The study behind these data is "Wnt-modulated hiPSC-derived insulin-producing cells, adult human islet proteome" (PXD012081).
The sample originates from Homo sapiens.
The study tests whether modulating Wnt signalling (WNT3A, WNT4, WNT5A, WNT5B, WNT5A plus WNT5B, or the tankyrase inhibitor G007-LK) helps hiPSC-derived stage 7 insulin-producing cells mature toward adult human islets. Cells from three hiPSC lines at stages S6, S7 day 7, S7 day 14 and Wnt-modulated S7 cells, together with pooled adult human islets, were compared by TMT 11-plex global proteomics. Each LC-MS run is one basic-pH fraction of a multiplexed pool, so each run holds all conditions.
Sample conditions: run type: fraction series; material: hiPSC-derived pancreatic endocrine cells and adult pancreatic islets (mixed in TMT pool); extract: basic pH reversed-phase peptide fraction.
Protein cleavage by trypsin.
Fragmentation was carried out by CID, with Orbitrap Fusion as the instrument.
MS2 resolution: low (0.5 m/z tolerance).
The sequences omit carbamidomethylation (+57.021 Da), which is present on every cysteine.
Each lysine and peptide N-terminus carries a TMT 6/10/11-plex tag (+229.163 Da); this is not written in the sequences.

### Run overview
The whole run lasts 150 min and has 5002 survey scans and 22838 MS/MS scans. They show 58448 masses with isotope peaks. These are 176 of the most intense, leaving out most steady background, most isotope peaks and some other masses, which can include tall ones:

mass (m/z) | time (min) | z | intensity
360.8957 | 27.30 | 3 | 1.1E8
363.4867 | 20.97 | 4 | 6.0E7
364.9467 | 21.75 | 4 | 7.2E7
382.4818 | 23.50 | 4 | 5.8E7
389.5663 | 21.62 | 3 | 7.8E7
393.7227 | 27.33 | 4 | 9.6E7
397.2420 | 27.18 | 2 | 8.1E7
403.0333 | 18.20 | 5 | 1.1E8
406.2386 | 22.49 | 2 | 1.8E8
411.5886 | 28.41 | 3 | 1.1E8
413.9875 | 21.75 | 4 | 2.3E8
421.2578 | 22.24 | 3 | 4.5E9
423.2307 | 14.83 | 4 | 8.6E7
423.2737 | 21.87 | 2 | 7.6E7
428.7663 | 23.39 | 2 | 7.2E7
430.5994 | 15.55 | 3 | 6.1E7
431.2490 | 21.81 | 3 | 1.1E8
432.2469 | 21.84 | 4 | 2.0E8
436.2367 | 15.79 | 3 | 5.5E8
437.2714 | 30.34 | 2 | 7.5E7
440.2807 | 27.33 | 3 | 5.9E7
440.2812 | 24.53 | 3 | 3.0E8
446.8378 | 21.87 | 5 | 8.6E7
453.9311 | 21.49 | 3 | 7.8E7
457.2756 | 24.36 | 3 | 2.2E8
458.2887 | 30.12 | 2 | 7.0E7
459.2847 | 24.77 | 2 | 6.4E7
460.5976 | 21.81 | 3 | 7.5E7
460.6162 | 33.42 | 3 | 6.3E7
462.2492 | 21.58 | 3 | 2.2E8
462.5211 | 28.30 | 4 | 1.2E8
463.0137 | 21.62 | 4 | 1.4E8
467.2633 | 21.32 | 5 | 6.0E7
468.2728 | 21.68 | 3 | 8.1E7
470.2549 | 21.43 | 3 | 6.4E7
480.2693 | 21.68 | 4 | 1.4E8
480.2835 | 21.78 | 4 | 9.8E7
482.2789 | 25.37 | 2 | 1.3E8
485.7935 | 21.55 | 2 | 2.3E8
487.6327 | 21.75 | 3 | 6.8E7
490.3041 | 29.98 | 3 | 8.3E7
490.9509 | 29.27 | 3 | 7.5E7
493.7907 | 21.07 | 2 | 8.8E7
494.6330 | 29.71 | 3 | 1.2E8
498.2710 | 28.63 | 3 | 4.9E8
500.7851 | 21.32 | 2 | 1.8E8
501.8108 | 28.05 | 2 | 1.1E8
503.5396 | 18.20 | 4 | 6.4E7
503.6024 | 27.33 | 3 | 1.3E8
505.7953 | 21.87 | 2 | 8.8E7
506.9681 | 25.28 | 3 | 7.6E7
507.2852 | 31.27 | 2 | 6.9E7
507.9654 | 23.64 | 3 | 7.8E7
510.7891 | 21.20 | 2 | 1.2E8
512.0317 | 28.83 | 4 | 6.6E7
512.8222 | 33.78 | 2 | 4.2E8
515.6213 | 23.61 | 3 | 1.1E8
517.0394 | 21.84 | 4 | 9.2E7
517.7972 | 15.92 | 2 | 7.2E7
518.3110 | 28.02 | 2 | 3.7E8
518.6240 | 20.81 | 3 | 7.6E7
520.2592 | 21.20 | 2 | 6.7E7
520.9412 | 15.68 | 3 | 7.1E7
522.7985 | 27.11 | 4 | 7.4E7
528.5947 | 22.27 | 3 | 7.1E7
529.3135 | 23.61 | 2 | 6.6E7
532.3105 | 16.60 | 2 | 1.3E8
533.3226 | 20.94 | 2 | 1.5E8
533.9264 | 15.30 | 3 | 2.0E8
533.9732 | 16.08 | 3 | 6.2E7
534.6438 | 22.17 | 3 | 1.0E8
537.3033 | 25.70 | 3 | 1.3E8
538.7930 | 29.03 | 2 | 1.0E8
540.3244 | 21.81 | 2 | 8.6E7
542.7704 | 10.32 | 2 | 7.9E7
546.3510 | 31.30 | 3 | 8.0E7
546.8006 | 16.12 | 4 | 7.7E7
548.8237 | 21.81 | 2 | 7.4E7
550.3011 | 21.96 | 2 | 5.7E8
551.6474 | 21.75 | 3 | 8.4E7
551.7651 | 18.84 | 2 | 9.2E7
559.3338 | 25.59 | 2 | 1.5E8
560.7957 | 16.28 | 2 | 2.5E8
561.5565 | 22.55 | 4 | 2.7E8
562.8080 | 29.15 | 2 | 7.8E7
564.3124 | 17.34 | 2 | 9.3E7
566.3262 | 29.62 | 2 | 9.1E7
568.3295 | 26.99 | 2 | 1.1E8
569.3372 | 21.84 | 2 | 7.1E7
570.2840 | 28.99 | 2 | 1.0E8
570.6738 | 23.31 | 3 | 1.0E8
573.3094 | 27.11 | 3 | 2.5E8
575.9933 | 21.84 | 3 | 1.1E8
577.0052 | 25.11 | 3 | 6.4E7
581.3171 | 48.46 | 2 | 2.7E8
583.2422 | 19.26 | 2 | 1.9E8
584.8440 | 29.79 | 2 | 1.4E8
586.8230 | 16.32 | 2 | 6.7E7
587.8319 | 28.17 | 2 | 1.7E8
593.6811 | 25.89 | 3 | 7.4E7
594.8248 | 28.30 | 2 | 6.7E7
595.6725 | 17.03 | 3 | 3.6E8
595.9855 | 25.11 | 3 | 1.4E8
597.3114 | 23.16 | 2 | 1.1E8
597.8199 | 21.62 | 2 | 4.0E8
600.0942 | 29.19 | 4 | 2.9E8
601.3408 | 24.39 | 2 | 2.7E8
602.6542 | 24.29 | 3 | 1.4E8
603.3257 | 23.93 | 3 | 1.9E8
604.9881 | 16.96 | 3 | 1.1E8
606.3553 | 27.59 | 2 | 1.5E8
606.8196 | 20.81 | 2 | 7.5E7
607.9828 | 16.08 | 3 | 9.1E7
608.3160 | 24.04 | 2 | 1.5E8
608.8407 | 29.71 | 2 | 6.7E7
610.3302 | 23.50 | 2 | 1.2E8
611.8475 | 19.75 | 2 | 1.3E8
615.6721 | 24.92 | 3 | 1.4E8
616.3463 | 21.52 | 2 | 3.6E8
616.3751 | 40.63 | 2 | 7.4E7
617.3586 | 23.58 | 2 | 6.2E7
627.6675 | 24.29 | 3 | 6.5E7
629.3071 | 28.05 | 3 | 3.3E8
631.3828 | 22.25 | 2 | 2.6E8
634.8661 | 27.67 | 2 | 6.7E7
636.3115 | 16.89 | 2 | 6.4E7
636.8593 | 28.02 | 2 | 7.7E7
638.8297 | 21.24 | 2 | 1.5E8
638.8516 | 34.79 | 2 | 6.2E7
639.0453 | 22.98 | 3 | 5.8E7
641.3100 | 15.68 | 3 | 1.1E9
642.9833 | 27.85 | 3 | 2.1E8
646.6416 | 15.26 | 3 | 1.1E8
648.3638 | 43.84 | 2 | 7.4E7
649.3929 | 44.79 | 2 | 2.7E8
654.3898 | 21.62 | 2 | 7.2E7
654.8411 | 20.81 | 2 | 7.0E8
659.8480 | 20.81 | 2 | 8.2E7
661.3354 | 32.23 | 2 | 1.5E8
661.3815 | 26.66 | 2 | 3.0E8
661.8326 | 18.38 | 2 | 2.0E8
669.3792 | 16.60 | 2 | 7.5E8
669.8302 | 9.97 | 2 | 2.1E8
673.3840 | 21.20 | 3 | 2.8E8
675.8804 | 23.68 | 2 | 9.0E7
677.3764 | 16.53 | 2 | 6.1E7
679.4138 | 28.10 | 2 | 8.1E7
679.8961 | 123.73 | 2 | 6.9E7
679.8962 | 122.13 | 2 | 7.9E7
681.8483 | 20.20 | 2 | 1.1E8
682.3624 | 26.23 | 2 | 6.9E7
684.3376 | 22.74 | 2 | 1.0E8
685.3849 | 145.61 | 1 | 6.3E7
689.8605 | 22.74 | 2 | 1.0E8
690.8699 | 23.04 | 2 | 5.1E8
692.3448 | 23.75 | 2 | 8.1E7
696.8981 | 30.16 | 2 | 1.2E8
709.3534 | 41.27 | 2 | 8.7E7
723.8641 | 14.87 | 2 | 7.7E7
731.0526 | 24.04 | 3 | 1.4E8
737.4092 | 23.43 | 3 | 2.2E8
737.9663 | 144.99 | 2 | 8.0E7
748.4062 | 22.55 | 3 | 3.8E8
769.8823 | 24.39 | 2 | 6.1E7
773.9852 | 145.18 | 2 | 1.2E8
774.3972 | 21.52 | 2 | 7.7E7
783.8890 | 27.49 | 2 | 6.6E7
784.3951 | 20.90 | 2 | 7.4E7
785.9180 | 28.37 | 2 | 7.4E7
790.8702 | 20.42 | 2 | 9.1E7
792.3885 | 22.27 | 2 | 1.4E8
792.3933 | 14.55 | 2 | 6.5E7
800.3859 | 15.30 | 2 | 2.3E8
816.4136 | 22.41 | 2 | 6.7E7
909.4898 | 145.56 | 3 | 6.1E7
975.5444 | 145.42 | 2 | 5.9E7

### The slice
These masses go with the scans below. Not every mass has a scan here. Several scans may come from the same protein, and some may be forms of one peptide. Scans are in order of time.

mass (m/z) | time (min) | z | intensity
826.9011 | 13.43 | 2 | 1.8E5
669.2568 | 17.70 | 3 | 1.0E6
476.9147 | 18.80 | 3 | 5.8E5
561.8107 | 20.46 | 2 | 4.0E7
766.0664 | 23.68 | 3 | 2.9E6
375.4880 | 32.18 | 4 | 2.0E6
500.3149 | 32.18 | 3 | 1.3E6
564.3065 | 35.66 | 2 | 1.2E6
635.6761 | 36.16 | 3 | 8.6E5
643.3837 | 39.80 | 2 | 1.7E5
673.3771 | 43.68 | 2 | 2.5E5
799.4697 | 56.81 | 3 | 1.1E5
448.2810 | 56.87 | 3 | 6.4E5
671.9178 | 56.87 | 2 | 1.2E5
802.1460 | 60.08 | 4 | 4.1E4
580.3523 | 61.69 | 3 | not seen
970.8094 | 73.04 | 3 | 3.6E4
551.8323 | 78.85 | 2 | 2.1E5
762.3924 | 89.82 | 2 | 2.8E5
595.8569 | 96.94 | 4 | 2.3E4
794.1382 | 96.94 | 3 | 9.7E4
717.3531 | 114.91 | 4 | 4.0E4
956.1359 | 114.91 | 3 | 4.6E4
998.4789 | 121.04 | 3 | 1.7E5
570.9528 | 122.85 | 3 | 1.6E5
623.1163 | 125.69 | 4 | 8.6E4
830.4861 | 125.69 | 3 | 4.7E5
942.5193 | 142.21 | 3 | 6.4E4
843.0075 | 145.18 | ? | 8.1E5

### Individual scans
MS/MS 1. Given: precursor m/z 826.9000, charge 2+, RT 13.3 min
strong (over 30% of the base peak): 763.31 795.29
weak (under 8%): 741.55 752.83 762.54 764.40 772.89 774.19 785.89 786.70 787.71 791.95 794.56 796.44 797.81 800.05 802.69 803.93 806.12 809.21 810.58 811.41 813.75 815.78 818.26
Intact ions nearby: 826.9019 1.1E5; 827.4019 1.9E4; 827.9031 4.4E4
Hits:
* EM(+15.99)QQQELAQM(+15.99)R (60%)
Identified fragments: y6 (763.31) | y6 M+1 (764.40)

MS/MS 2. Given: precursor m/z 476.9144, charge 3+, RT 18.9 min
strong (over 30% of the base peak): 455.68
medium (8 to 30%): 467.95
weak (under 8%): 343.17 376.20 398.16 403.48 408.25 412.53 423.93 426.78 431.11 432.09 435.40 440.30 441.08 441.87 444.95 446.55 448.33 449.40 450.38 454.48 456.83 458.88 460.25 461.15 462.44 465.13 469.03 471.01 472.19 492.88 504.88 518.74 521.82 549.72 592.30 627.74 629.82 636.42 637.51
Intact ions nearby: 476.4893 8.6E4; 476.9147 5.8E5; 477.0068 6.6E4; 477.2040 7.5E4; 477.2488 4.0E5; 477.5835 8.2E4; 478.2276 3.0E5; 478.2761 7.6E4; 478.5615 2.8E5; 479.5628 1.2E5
Hits:
* RIYNMEM(+15.99)AR (80%)
* RIYNM(+15.99)EMAR (5%)
Identified fragments, assuming the first: b5^2+ (454.48)

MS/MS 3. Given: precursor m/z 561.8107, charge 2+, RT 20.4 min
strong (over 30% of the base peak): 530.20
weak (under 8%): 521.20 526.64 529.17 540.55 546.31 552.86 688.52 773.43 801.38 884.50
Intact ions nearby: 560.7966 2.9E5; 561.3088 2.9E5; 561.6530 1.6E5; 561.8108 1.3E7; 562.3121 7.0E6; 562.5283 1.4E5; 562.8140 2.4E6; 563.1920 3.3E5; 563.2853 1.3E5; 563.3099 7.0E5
Hits:
* GSSLNIM(+15.99)R (90%)
Identified fragments: b5 (688.52) | precursor-H2O^2+ (552.86)

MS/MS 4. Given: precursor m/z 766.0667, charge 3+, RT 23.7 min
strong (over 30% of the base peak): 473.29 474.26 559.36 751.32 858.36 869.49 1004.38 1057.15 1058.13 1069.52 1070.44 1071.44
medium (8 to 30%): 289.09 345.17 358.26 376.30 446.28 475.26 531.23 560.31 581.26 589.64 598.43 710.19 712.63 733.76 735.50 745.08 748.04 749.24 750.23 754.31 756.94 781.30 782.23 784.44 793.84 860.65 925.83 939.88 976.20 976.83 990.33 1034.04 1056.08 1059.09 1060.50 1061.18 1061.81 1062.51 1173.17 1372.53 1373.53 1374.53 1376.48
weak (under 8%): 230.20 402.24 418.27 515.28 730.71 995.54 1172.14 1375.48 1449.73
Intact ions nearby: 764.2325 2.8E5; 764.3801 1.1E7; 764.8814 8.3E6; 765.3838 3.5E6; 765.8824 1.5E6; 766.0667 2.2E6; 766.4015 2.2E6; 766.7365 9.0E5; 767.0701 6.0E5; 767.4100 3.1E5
Hits:
* DTIPQTSEQKEYENR (99%)
Identified fragments: y2 (289.09) | y4 (581.26) | y5 (710.19) | y7^2+ (598.43) | y10^2+ (756.94) | y12^2+ (869.49) | y13^2+ (925.83) | y14^2+ (976.83) | b1 (345.17) | b2 (446.28) | b3 (559.36) | b5 (784.44) | b10^2+ (793.84) | b11^2+ (858.36) | b12^2+ (939.88) | b13^2+ (1004.38) | b14^2+ (1061.81) | y10-H2O^2+ (748.04) | y12-H2O^2+ (860.65) | b13-H2O^2+ (995.54) | a3 (531.23) | b3 M+1 (560.31)

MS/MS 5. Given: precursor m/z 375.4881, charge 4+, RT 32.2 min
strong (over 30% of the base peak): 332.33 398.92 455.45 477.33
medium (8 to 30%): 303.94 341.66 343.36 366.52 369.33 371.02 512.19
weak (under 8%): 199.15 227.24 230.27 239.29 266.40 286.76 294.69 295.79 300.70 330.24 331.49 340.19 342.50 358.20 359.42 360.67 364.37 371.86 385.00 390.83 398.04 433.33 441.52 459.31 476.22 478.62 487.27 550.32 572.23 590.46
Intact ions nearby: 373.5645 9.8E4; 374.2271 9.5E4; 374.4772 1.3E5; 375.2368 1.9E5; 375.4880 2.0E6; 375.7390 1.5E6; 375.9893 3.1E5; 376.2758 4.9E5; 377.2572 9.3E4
Hits:
* RCLHILTK (98%)
Identified fragments: y2 (477.33) | y2^2+ (239.29) | y3 (590.46) | y3^2+ (295.79) | b4^2+ (398.92) | b5^2+ (455.45) | b5^3+ (303.94) | b6^2+ (512.19) | b6^3+ (341.66) | y4-H2O^2+ (343.36) | precursor-H2O^4+ (371.02)

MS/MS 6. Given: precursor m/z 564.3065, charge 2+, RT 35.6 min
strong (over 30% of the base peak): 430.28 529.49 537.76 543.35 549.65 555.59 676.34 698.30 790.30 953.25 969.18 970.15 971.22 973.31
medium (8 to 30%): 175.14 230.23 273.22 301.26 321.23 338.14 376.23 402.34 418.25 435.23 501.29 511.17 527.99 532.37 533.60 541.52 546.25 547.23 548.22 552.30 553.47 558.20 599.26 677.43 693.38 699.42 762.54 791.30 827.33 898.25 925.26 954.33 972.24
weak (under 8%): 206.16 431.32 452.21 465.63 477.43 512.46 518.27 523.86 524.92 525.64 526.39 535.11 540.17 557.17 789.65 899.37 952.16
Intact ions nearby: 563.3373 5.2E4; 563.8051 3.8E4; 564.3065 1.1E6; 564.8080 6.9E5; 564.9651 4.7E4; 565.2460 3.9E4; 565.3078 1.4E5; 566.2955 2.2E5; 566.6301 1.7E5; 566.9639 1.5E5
Hits:
* AEVFNYR (99%)
Identified fragments: y1 (175.14) | y2 (338.14) | y3 (452.21) | y4 (599.26) | y5 (698.30) | y6 (827.33) | b1 (301.26) | b2 (430.28) | b3 (529.49) | b4 (676.34) | b5 (790.30) | b6 (953.25) | y3-NH3 (435.23) | b3-H2O (511.17) | a1 (273.22) | a2 (402.34) | a3 (501.29) | precursor-H2O^2+ (555.59) | b2 M+1 (431.32) | b4 M+1 (677.43) | y5 M+1 (699.42) | b5 M+1 (791.30) | b6 M+1 (954.33)

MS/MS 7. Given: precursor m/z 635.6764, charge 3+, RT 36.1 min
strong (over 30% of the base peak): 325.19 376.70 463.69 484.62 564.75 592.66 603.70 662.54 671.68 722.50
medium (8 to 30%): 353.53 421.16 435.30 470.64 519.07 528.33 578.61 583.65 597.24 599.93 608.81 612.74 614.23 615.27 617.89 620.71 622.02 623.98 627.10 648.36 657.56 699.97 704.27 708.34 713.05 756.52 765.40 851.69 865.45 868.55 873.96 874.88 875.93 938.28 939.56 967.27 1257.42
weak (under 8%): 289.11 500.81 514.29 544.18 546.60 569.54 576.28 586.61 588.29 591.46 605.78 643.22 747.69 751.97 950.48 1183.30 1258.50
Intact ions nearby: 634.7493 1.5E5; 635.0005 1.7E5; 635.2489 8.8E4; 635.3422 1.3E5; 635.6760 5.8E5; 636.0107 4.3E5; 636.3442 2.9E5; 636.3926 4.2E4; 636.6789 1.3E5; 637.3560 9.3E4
Hits:
* RFDGYVSESATSK (99%)
Identified fragments: y1 (376.70) | y2 (463.69) | y3 (564.75) | y6 (851.69) | b4^2+ (353.53) | b5 (868.55) | b6^2+ (484.62) | b8^2+ (592.66) | b10^2+ (671.68) | y3-H2O (546.60) | b8-H2O^2+ (583.65) | b9-H2O^2+ (627.10) | b10-H2O^2+ (662.54) | a3 or y10-H2O^2+ (620.71)

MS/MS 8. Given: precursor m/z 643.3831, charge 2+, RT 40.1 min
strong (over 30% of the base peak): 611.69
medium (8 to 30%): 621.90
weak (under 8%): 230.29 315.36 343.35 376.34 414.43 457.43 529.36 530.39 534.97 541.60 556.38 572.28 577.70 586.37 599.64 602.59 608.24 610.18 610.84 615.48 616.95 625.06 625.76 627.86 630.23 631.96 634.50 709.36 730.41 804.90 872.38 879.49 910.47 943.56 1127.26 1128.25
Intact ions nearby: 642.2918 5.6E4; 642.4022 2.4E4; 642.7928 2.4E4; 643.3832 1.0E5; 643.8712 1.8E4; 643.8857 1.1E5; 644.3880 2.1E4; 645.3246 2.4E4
Hits:
* IAYSM(+15.99)VK (90%)
Identified fragments: y1 (376.34) | y6 (943.56) | b1 (343.35) | precursor-H2O^2+ (634.50)

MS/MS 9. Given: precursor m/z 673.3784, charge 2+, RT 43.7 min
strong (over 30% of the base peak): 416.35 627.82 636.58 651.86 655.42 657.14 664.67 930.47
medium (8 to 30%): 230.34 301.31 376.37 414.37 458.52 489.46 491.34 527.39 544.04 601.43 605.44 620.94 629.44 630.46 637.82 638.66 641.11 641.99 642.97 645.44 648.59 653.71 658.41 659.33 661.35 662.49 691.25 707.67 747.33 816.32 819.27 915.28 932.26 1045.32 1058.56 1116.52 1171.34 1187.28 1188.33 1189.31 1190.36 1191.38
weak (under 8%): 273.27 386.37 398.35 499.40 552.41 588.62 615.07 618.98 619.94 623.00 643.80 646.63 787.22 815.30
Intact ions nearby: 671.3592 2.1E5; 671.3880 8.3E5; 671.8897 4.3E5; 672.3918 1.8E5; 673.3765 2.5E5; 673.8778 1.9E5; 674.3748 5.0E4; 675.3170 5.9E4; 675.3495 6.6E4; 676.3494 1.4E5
Hits:
* ALIQCDQLR (99%)
Identified fragments: y3 (416.35) | y5 (691.25) | y6 (819.27) | y7 (932.26) | y8 (1045.32) | b1 (301.31) | b2 (414.37) | b3 (527.39) | b4 (655.42) | b5 (815.30) | b6 (930.47) | b7 (1058.56) | y3-H2O (398.35) | a1 (273.27) | a2 (386.37) | a3 (499.40) | precursor-H2O^2+ (664.67)

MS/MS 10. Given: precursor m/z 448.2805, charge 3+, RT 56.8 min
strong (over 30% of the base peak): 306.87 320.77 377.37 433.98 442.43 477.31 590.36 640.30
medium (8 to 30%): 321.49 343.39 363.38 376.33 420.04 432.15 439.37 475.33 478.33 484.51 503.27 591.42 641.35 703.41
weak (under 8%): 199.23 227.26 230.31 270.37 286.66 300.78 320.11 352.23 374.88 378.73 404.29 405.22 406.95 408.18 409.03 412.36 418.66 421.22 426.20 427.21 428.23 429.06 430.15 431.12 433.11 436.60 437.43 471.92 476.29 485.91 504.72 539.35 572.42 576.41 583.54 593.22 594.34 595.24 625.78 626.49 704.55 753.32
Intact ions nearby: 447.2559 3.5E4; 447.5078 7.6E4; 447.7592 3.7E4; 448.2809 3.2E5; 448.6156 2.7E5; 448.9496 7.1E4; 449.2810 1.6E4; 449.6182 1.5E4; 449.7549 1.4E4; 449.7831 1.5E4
Against scan 5, this peptide measures about 156.10 Da lighter. Shared peaks include that scan's y2 and y3. Shifted by that mass, divided by the ion's charge: scan 5's b4^2+ to 320.77 (b3^2+ here), b5^2+ to 377.37 (b4^2+ here), b6^2+ to 433.98 (b5^2+ here).
Hits:
* CLHILTK (95%)
Identified fragments: y1 (376.33) | y2 (477.31) | y3 (590.36) | y4 (703.41) | y4^2+ (352.23) | b2 (503.27) | b3 (640.30) | b3^2+ (320.77) | b4^2+ (377.37) | b5^2+ (433.98) | b6^2+ (484.51) | y4-H2O^2+ (343.39) | a2 or b6-H2O^2+ (475.33) | precursor-H2O^3+ (442.43) | y2 M+1 (478.33) | y3 M+1 (591.42) | b3 M+1 (641.35) | y4 M+1 (704.55)

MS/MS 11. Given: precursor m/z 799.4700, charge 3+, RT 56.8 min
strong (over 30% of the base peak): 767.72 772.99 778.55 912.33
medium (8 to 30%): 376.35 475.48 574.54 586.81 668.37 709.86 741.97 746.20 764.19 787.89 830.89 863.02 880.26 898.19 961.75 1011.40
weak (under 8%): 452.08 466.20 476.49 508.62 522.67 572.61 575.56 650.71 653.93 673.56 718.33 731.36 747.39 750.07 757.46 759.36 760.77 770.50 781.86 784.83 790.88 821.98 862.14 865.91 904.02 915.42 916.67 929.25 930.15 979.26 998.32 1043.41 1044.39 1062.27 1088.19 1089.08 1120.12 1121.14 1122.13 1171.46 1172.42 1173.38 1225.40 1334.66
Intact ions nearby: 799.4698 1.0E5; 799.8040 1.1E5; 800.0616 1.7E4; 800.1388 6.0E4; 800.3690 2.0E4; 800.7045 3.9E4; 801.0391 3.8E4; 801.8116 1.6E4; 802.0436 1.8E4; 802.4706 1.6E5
Hits:
* KTNQLQYM(+15.99)QNVVVK (99%)
Identified fragments: y1 (376.35) | y2 (475.48) | y3 (574.54) | y4 (673.56) | b6^2+ (586.81) | b11^2+ (912.33) | b12^2+ (961.75) | b13^2+ (1011.40) | b7^2+ or y9-H2O^2+ (668.37) | y2 M+1 (476.49) | y3 M+1 (575.56)

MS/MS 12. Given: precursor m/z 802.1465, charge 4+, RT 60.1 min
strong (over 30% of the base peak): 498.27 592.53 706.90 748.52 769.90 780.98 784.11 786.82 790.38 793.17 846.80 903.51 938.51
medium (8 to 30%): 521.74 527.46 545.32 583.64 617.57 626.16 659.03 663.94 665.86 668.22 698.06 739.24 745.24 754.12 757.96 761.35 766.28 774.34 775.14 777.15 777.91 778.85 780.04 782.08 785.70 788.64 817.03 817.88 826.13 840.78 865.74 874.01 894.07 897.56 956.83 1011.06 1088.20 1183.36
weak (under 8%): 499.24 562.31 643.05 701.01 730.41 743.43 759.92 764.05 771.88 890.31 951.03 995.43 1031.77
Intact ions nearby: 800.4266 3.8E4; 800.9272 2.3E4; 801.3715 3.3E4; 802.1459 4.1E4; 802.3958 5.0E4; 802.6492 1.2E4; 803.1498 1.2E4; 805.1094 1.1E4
Hits:
* KPGHGIADCPAALENQDM(+15.99)GTGICYR (99%)
Identified fragments: y3 (498.27) | y5 (668.22) | y11^2+ (665.86) | y12^2+ (730.41) | y13^2+ (786.82) | b9^2+ (698.06) | b12^2+ (817.88) | b14^2+ (938.51) | b15^2+ (995.43) | b16^3+ (706.90) | b20^3+ (846.80) | b22^3+ (903.51) | b6-NH3 (1031.77) | b13^2+ or y24^3+ (874.01) | y3 M+1 (499.24)

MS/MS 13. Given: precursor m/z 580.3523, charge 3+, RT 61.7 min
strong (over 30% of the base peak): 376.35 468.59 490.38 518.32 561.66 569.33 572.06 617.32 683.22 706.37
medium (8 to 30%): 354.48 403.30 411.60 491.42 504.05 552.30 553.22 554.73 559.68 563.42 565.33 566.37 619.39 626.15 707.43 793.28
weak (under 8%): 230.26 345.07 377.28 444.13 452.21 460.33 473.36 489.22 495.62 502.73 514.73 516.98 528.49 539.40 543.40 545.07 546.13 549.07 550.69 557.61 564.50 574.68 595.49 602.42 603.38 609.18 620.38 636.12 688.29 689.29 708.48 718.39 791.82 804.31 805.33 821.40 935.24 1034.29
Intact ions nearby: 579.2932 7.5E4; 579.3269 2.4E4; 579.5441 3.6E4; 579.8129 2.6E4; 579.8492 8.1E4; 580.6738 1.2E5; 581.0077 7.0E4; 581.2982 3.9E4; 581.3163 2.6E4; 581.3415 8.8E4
Hits: no peptide assigned

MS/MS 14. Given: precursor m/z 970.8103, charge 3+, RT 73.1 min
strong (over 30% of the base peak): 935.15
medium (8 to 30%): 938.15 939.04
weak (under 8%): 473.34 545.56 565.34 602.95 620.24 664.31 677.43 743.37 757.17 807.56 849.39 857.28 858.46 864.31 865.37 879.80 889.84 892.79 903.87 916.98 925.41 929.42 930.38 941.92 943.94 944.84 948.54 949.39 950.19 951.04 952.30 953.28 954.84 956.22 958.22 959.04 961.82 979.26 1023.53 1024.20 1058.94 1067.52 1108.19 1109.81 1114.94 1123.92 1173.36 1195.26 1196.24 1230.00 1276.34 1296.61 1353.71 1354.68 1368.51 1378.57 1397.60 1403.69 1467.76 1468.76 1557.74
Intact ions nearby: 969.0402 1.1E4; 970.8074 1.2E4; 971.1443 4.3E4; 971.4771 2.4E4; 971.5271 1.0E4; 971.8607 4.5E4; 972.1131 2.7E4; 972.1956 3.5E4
Hits:
* ERPTPSLNN(+0.98)NCTTSEDSLVLYNR (35%)
* ERPTPSLN(+0.98)NNCTTSEDSLVLYNR (30%)
* ERPTPSLNNN(+0.98)CTTSEDSLVLYNR (30%)
Identified fragments, assuming the first: y4 (565.34) | y7 (864.31) | y11 (1296.61) | y16^2+ (951.04) | b10 (1353.71) | b10^2+ (677.43) | b13^2+ (858.46) | b16^2+ (1024.20) | b17^2+ (1067.52) | b18^2+ (1123.92) | b20^2+ (1230.00) | y7 M+1 (865.37) | b10 M+1 (1354.68)

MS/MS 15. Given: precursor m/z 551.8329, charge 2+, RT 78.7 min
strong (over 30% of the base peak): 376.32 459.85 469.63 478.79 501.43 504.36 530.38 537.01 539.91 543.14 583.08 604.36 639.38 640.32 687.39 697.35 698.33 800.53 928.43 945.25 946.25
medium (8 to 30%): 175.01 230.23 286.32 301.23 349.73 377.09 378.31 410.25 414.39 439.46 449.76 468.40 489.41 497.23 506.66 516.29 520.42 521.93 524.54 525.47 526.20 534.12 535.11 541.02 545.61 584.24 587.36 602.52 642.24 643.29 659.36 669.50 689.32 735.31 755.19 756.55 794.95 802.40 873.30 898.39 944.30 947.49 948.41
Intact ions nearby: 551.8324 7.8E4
Hits:
* ALSWLQR (99%)
Identified fragments: y1 (175.01) | y4 (602.52) | y5 (689.32) | y6 (802.40) | b1 (301.23) | b2 (414.39) | b3 (501.43) | b4 (687.39) | b5 (800.53) | b6 (928.43) | b4-H2O (669.50) | precursor-H2O^2+ (543.14)

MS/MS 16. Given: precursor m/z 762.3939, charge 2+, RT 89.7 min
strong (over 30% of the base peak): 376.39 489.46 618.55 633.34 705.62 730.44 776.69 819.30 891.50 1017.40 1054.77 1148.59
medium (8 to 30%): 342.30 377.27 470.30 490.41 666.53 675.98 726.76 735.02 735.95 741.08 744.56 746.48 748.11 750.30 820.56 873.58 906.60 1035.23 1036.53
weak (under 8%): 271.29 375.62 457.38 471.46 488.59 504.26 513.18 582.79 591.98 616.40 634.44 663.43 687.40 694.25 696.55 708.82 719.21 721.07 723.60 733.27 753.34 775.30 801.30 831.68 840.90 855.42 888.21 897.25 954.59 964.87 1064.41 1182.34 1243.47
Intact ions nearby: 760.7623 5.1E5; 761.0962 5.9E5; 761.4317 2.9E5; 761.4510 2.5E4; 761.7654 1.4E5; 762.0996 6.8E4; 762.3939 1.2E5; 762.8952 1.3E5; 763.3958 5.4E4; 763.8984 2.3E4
Hits:
* EESEDSLEK (55%)
* EESEDSELK (30%)
Identified fragments, assuming the first: y1 (376.39) | y3 (618.55) | y4 (705.62) | y5 (820.56) | y7 (1036.53) | b5 (819.30) | b6 (906.60) | b8 (1148.59) | b2-H2O (470.30) | y1 M+1 (377.27) | b2-H2O M+1 (471.46)

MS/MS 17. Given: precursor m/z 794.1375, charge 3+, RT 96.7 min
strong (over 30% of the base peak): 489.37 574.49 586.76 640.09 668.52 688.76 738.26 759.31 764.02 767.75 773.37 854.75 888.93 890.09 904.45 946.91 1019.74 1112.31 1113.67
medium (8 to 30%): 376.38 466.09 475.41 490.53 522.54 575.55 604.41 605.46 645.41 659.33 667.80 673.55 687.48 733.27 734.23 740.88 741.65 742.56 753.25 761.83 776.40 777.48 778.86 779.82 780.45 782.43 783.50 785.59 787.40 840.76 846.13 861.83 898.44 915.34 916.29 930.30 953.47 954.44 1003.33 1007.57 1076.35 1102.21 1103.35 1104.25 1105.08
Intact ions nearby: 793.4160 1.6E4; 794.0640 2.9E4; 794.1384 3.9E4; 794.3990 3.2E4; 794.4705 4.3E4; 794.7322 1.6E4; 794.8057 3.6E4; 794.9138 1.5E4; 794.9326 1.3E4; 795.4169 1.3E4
Compared with scan 11, the neutral mass is about 16.00 Da lighter. The peaks in common include scan 11's b6^2+, y1, y2, y3 and y4. Shifted by that mass, divided by the ion's charge: scan 11's b11^2+ to 904.45, b12^2+ to 953.47, b13^2+ to 1003.33.
Hits:
* KTNQLQYMQNVVVK (99%)
Identified fragments: y1 (376.38) | y2 (475.41) | y3 (574.49) | y4 (673.55) | b4^2+ (466.09) | b5^2+ (522.54) | b6^2+ (586.76) | b10^2+ (854.75) | b11^2+ (904.45) | b12^2+ (953.47) | b13^2+ (1003.33) | b3-NH3 (785.59) | y3 M+1 (575.55)

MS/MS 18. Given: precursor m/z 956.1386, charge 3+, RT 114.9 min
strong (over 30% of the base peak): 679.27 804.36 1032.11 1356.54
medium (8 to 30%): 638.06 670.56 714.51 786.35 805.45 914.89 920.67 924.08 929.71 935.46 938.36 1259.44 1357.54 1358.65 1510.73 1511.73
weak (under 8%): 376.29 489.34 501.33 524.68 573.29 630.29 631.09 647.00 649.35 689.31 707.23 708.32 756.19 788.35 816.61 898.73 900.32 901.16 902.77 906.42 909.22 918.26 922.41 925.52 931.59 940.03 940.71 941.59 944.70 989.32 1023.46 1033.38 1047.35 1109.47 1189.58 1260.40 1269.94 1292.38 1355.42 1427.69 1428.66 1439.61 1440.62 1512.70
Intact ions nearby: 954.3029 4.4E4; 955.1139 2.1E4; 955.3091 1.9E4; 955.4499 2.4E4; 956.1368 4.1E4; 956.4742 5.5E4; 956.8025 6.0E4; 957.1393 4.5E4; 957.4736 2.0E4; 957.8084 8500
Hits:
* VATSTDPSCSGFAPPDFNHCLK (99%)
Identified fragments: y1 (376.29) | y2 (489.34) | y3 (649.35) | y4 (786.35) | y5 (900.32) | y6 (1047.35) | y8 (1259.44) | y8^2+ (630.29) | y9 (1356.54) | y9^2+ (679.27) | y10 (1427.69) | y10^2+ (714.51) | y12^2+ (816.61) | y14^2+ (940.03) | y16^2+ (1032.11) | b3 (501.33) | b5 (689.31) | b11 (1292.38) | b12 (1439.61) | b13 (1510.73) | b19^2+ (1109.47) | b20^2+ (1189.58) | b11-H2O^2+ (638.06) | b6 or b14^2+ (804.36) | y5 M+1 (901.16) | y8 M+1 (1260.40) | y9 M+1 (1357.54) | y10 M+1 (1428.66) | b12 M+1 (1440.62) | b13 M+1 (1511.73)

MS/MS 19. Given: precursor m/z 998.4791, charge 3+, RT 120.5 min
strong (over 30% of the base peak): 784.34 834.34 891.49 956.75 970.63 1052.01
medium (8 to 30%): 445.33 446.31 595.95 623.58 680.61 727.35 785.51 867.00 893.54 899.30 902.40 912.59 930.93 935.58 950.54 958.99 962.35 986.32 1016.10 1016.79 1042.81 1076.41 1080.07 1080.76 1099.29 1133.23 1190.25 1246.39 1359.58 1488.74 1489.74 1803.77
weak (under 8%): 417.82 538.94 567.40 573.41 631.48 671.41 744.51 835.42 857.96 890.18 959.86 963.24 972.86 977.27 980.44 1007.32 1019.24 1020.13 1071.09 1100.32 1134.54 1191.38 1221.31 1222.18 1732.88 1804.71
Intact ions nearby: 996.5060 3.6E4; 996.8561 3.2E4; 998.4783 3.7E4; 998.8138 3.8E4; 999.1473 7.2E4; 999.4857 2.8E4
Hits: not identified

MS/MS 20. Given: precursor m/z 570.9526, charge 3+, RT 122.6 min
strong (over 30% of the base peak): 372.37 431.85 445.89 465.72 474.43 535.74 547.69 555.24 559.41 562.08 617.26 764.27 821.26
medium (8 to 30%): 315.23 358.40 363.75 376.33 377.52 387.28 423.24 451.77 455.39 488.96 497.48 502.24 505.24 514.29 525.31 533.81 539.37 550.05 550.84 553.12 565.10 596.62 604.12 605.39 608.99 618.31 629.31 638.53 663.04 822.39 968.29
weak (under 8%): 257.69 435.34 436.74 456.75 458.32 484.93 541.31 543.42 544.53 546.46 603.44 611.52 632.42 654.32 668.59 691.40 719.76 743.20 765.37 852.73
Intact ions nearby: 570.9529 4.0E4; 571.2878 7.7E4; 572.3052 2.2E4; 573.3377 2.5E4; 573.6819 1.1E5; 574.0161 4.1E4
Hits:
* FHDNFGFDDLVR (99%)
Identified fragments: y3 (387.28) | y4 (502.24) | y5 (617.26) | y6 (764.27) | y7 (821.26) | y8 (968.29) | y8^2+ (484.93) | b2 (514.29) | b2^2+ (257.69) | b3 (629.31) | b3^2+ (315.23) | b4 (743.20) | b4^2+ (372.37) | b6^2+ (474.43) | b7^2+ (547.69) | b8^2+ (605.39) | b9^2+ (663.04) | b5^2+ or y11^3+ (445.89) | precursor-H2O^3+ (565.10) | y5 M+1 (618.31) | y6 M+1 (765.37) | y7 M+1 (822.39)

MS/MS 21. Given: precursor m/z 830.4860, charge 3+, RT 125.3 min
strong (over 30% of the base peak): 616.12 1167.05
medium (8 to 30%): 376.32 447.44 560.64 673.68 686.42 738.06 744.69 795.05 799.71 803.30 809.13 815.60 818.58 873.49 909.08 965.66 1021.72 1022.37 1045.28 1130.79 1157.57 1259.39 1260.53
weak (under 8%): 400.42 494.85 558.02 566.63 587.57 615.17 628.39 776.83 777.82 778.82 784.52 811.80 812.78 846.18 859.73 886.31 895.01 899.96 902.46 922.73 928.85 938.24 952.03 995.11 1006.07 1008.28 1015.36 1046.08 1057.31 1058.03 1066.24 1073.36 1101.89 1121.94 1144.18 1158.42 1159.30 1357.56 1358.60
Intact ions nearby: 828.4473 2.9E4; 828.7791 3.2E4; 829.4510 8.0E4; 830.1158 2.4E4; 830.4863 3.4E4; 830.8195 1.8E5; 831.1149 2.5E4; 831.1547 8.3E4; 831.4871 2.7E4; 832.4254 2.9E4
Hits:
* GITNALSEEDKEALIAK (99%)
Identified fragments: y1 (376.32) | y2 (447.44) | y3 (560.64) | y5 (744.69) | y7^2+ (616.12) | y9^2+ (738.06) | y11^2+ (846.18) | y13^2+ (938.24) | y14^2+ (995.11) | b2 (400.42) | b5 (686.42) | b6 (799.71) | b11^2+ (809.13) | b13^2+ (909.08) | b14^2+ (965.66) | b15^2+ (1022.37) | y4 or y8^2+ (673.68) | y6 or b12^2+ (873.49)

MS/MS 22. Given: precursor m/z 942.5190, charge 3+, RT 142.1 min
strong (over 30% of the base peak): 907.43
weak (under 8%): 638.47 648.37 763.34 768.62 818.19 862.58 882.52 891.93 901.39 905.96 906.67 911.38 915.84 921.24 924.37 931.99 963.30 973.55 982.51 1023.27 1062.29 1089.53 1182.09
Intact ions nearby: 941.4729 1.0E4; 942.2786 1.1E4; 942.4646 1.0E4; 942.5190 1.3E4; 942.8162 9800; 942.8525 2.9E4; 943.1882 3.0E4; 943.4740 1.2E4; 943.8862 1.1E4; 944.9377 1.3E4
Hits:
* KNWFGPSPYVEVTVDGQSK (99%)
Identified fragments: y4 (648.37) | y5 (763.34) | y6 (862.58) | b9^2+ (768.62) | b10^2+ (818.19) | b11^2+ (882.52) | b13^2+ (982.51) | b15^2+ (1089.53) | b13-H2O^2+ (973.55)

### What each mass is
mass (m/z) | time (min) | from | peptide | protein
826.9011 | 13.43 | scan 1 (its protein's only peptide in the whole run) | EM(+15.99)QQQELAQM(+15.99)R (uncertain) | TAF4, if the peptide is right (rests on one peptide)
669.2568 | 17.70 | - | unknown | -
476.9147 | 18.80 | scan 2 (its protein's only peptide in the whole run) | RIYNMEM(+15.99)AR (site uncertain) | MRPS21 (rests on one peptide)
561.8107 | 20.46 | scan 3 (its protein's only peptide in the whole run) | GSSLNIM(+15.99)R | FN3KRP (rests on one peptide)
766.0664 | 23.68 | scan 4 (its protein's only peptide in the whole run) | DTIPQTSEQKEYENR | SYNRG (rests on one peptide)
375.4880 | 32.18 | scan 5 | RCLHILTK | COPG2
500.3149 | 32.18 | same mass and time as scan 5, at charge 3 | RCLHILTK | COPG2
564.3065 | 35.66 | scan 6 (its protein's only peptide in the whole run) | AEVFNYR | ARMCX2 (rests on one peptide)
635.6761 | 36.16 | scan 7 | RFDGYVSESATSK | SLC27A1
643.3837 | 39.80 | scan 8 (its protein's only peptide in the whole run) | IAYSM(+15.99)VK | SPG7 (rests on one peptide)
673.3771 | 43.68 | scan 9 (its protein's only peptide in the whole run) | ALIQCDQLR | SDCCAG8 (rests on one peptide)
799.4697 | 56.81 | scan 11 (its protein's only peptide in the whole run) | KTNQLQYM(+15.99)QNVVVK | BRD3 (rests on one peptide)
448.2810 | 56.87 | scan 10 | CLHILTK | COPG2
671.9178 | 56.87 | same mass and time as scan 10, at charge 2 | CLHILTK | COPG2
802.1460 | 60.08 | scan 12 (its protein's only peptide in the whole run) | KPGHGIADCPAALENQDM(+15.99)GTGICYR | ZCCHC9 (rests on one peptide)
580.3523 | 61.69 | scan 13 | unknown | -
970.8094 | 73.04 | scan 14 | ERPTPSLNN(+0.98)NCTTSEDSLVLYNR (site uncertain) | EPRS1
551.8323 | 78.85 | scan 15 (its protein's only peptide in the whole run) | ALSWLQR | TMEM179B (rests on one peptide)
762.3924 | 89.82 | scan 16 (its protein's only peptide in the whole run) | EESEDSLEK (uncertain) | TSHZ1, if the peptide is right (rests on one peptide)
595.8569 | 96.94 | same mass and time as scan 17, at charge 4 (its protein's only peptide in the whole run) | KTNQLQYMQNVVVK | BRD3 (rests on one peptide)
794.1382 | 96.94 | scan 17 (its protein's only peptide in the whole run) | KTNQLQYMQNVVVK | BRD3 (rests on one peptide)
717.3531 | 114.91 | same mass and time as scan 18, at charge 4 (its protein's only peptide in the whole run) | VATSTDPSCSGFAPPDFNHCLK | SLC22A17 (rests on one peptide)
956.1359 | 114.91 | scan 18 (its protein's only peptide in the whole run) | VATSTDPSCSGFAPPDFNHCLK | SLC22A17 (rests on one peptide)
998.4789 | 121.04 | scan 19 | unknown | -
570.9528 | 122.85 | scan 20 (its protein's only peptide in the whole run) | FHDNFGFDDLVR | HAX1 (rests on one peptide)
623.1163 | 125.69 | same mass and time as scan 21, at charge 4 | GITNALSEEDKEALIAK | EPRS1
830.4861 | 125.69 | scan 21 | GITNALSEEDKEALIAK | EPRS1
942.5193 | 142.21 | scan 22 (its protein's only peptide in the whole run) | KNWFGPSPYVEVTVDGQSK | ITCH (rests on one peptide)
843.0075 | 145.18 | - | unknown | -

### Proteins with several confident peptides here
- Scans 5 and 10: 2 peptides of Coatomer subunit gamma-2 (COPG2, Q9UBF2). These scans cover residues 43-50 of its 871 residues.
- Scans 14 and 21: 2 peptides of Bifunctional glutamate/proline--tRNA ligase (EPRS1, P07814). These scans cover residues 734-756 and 1310-1326 of its 1512 residues.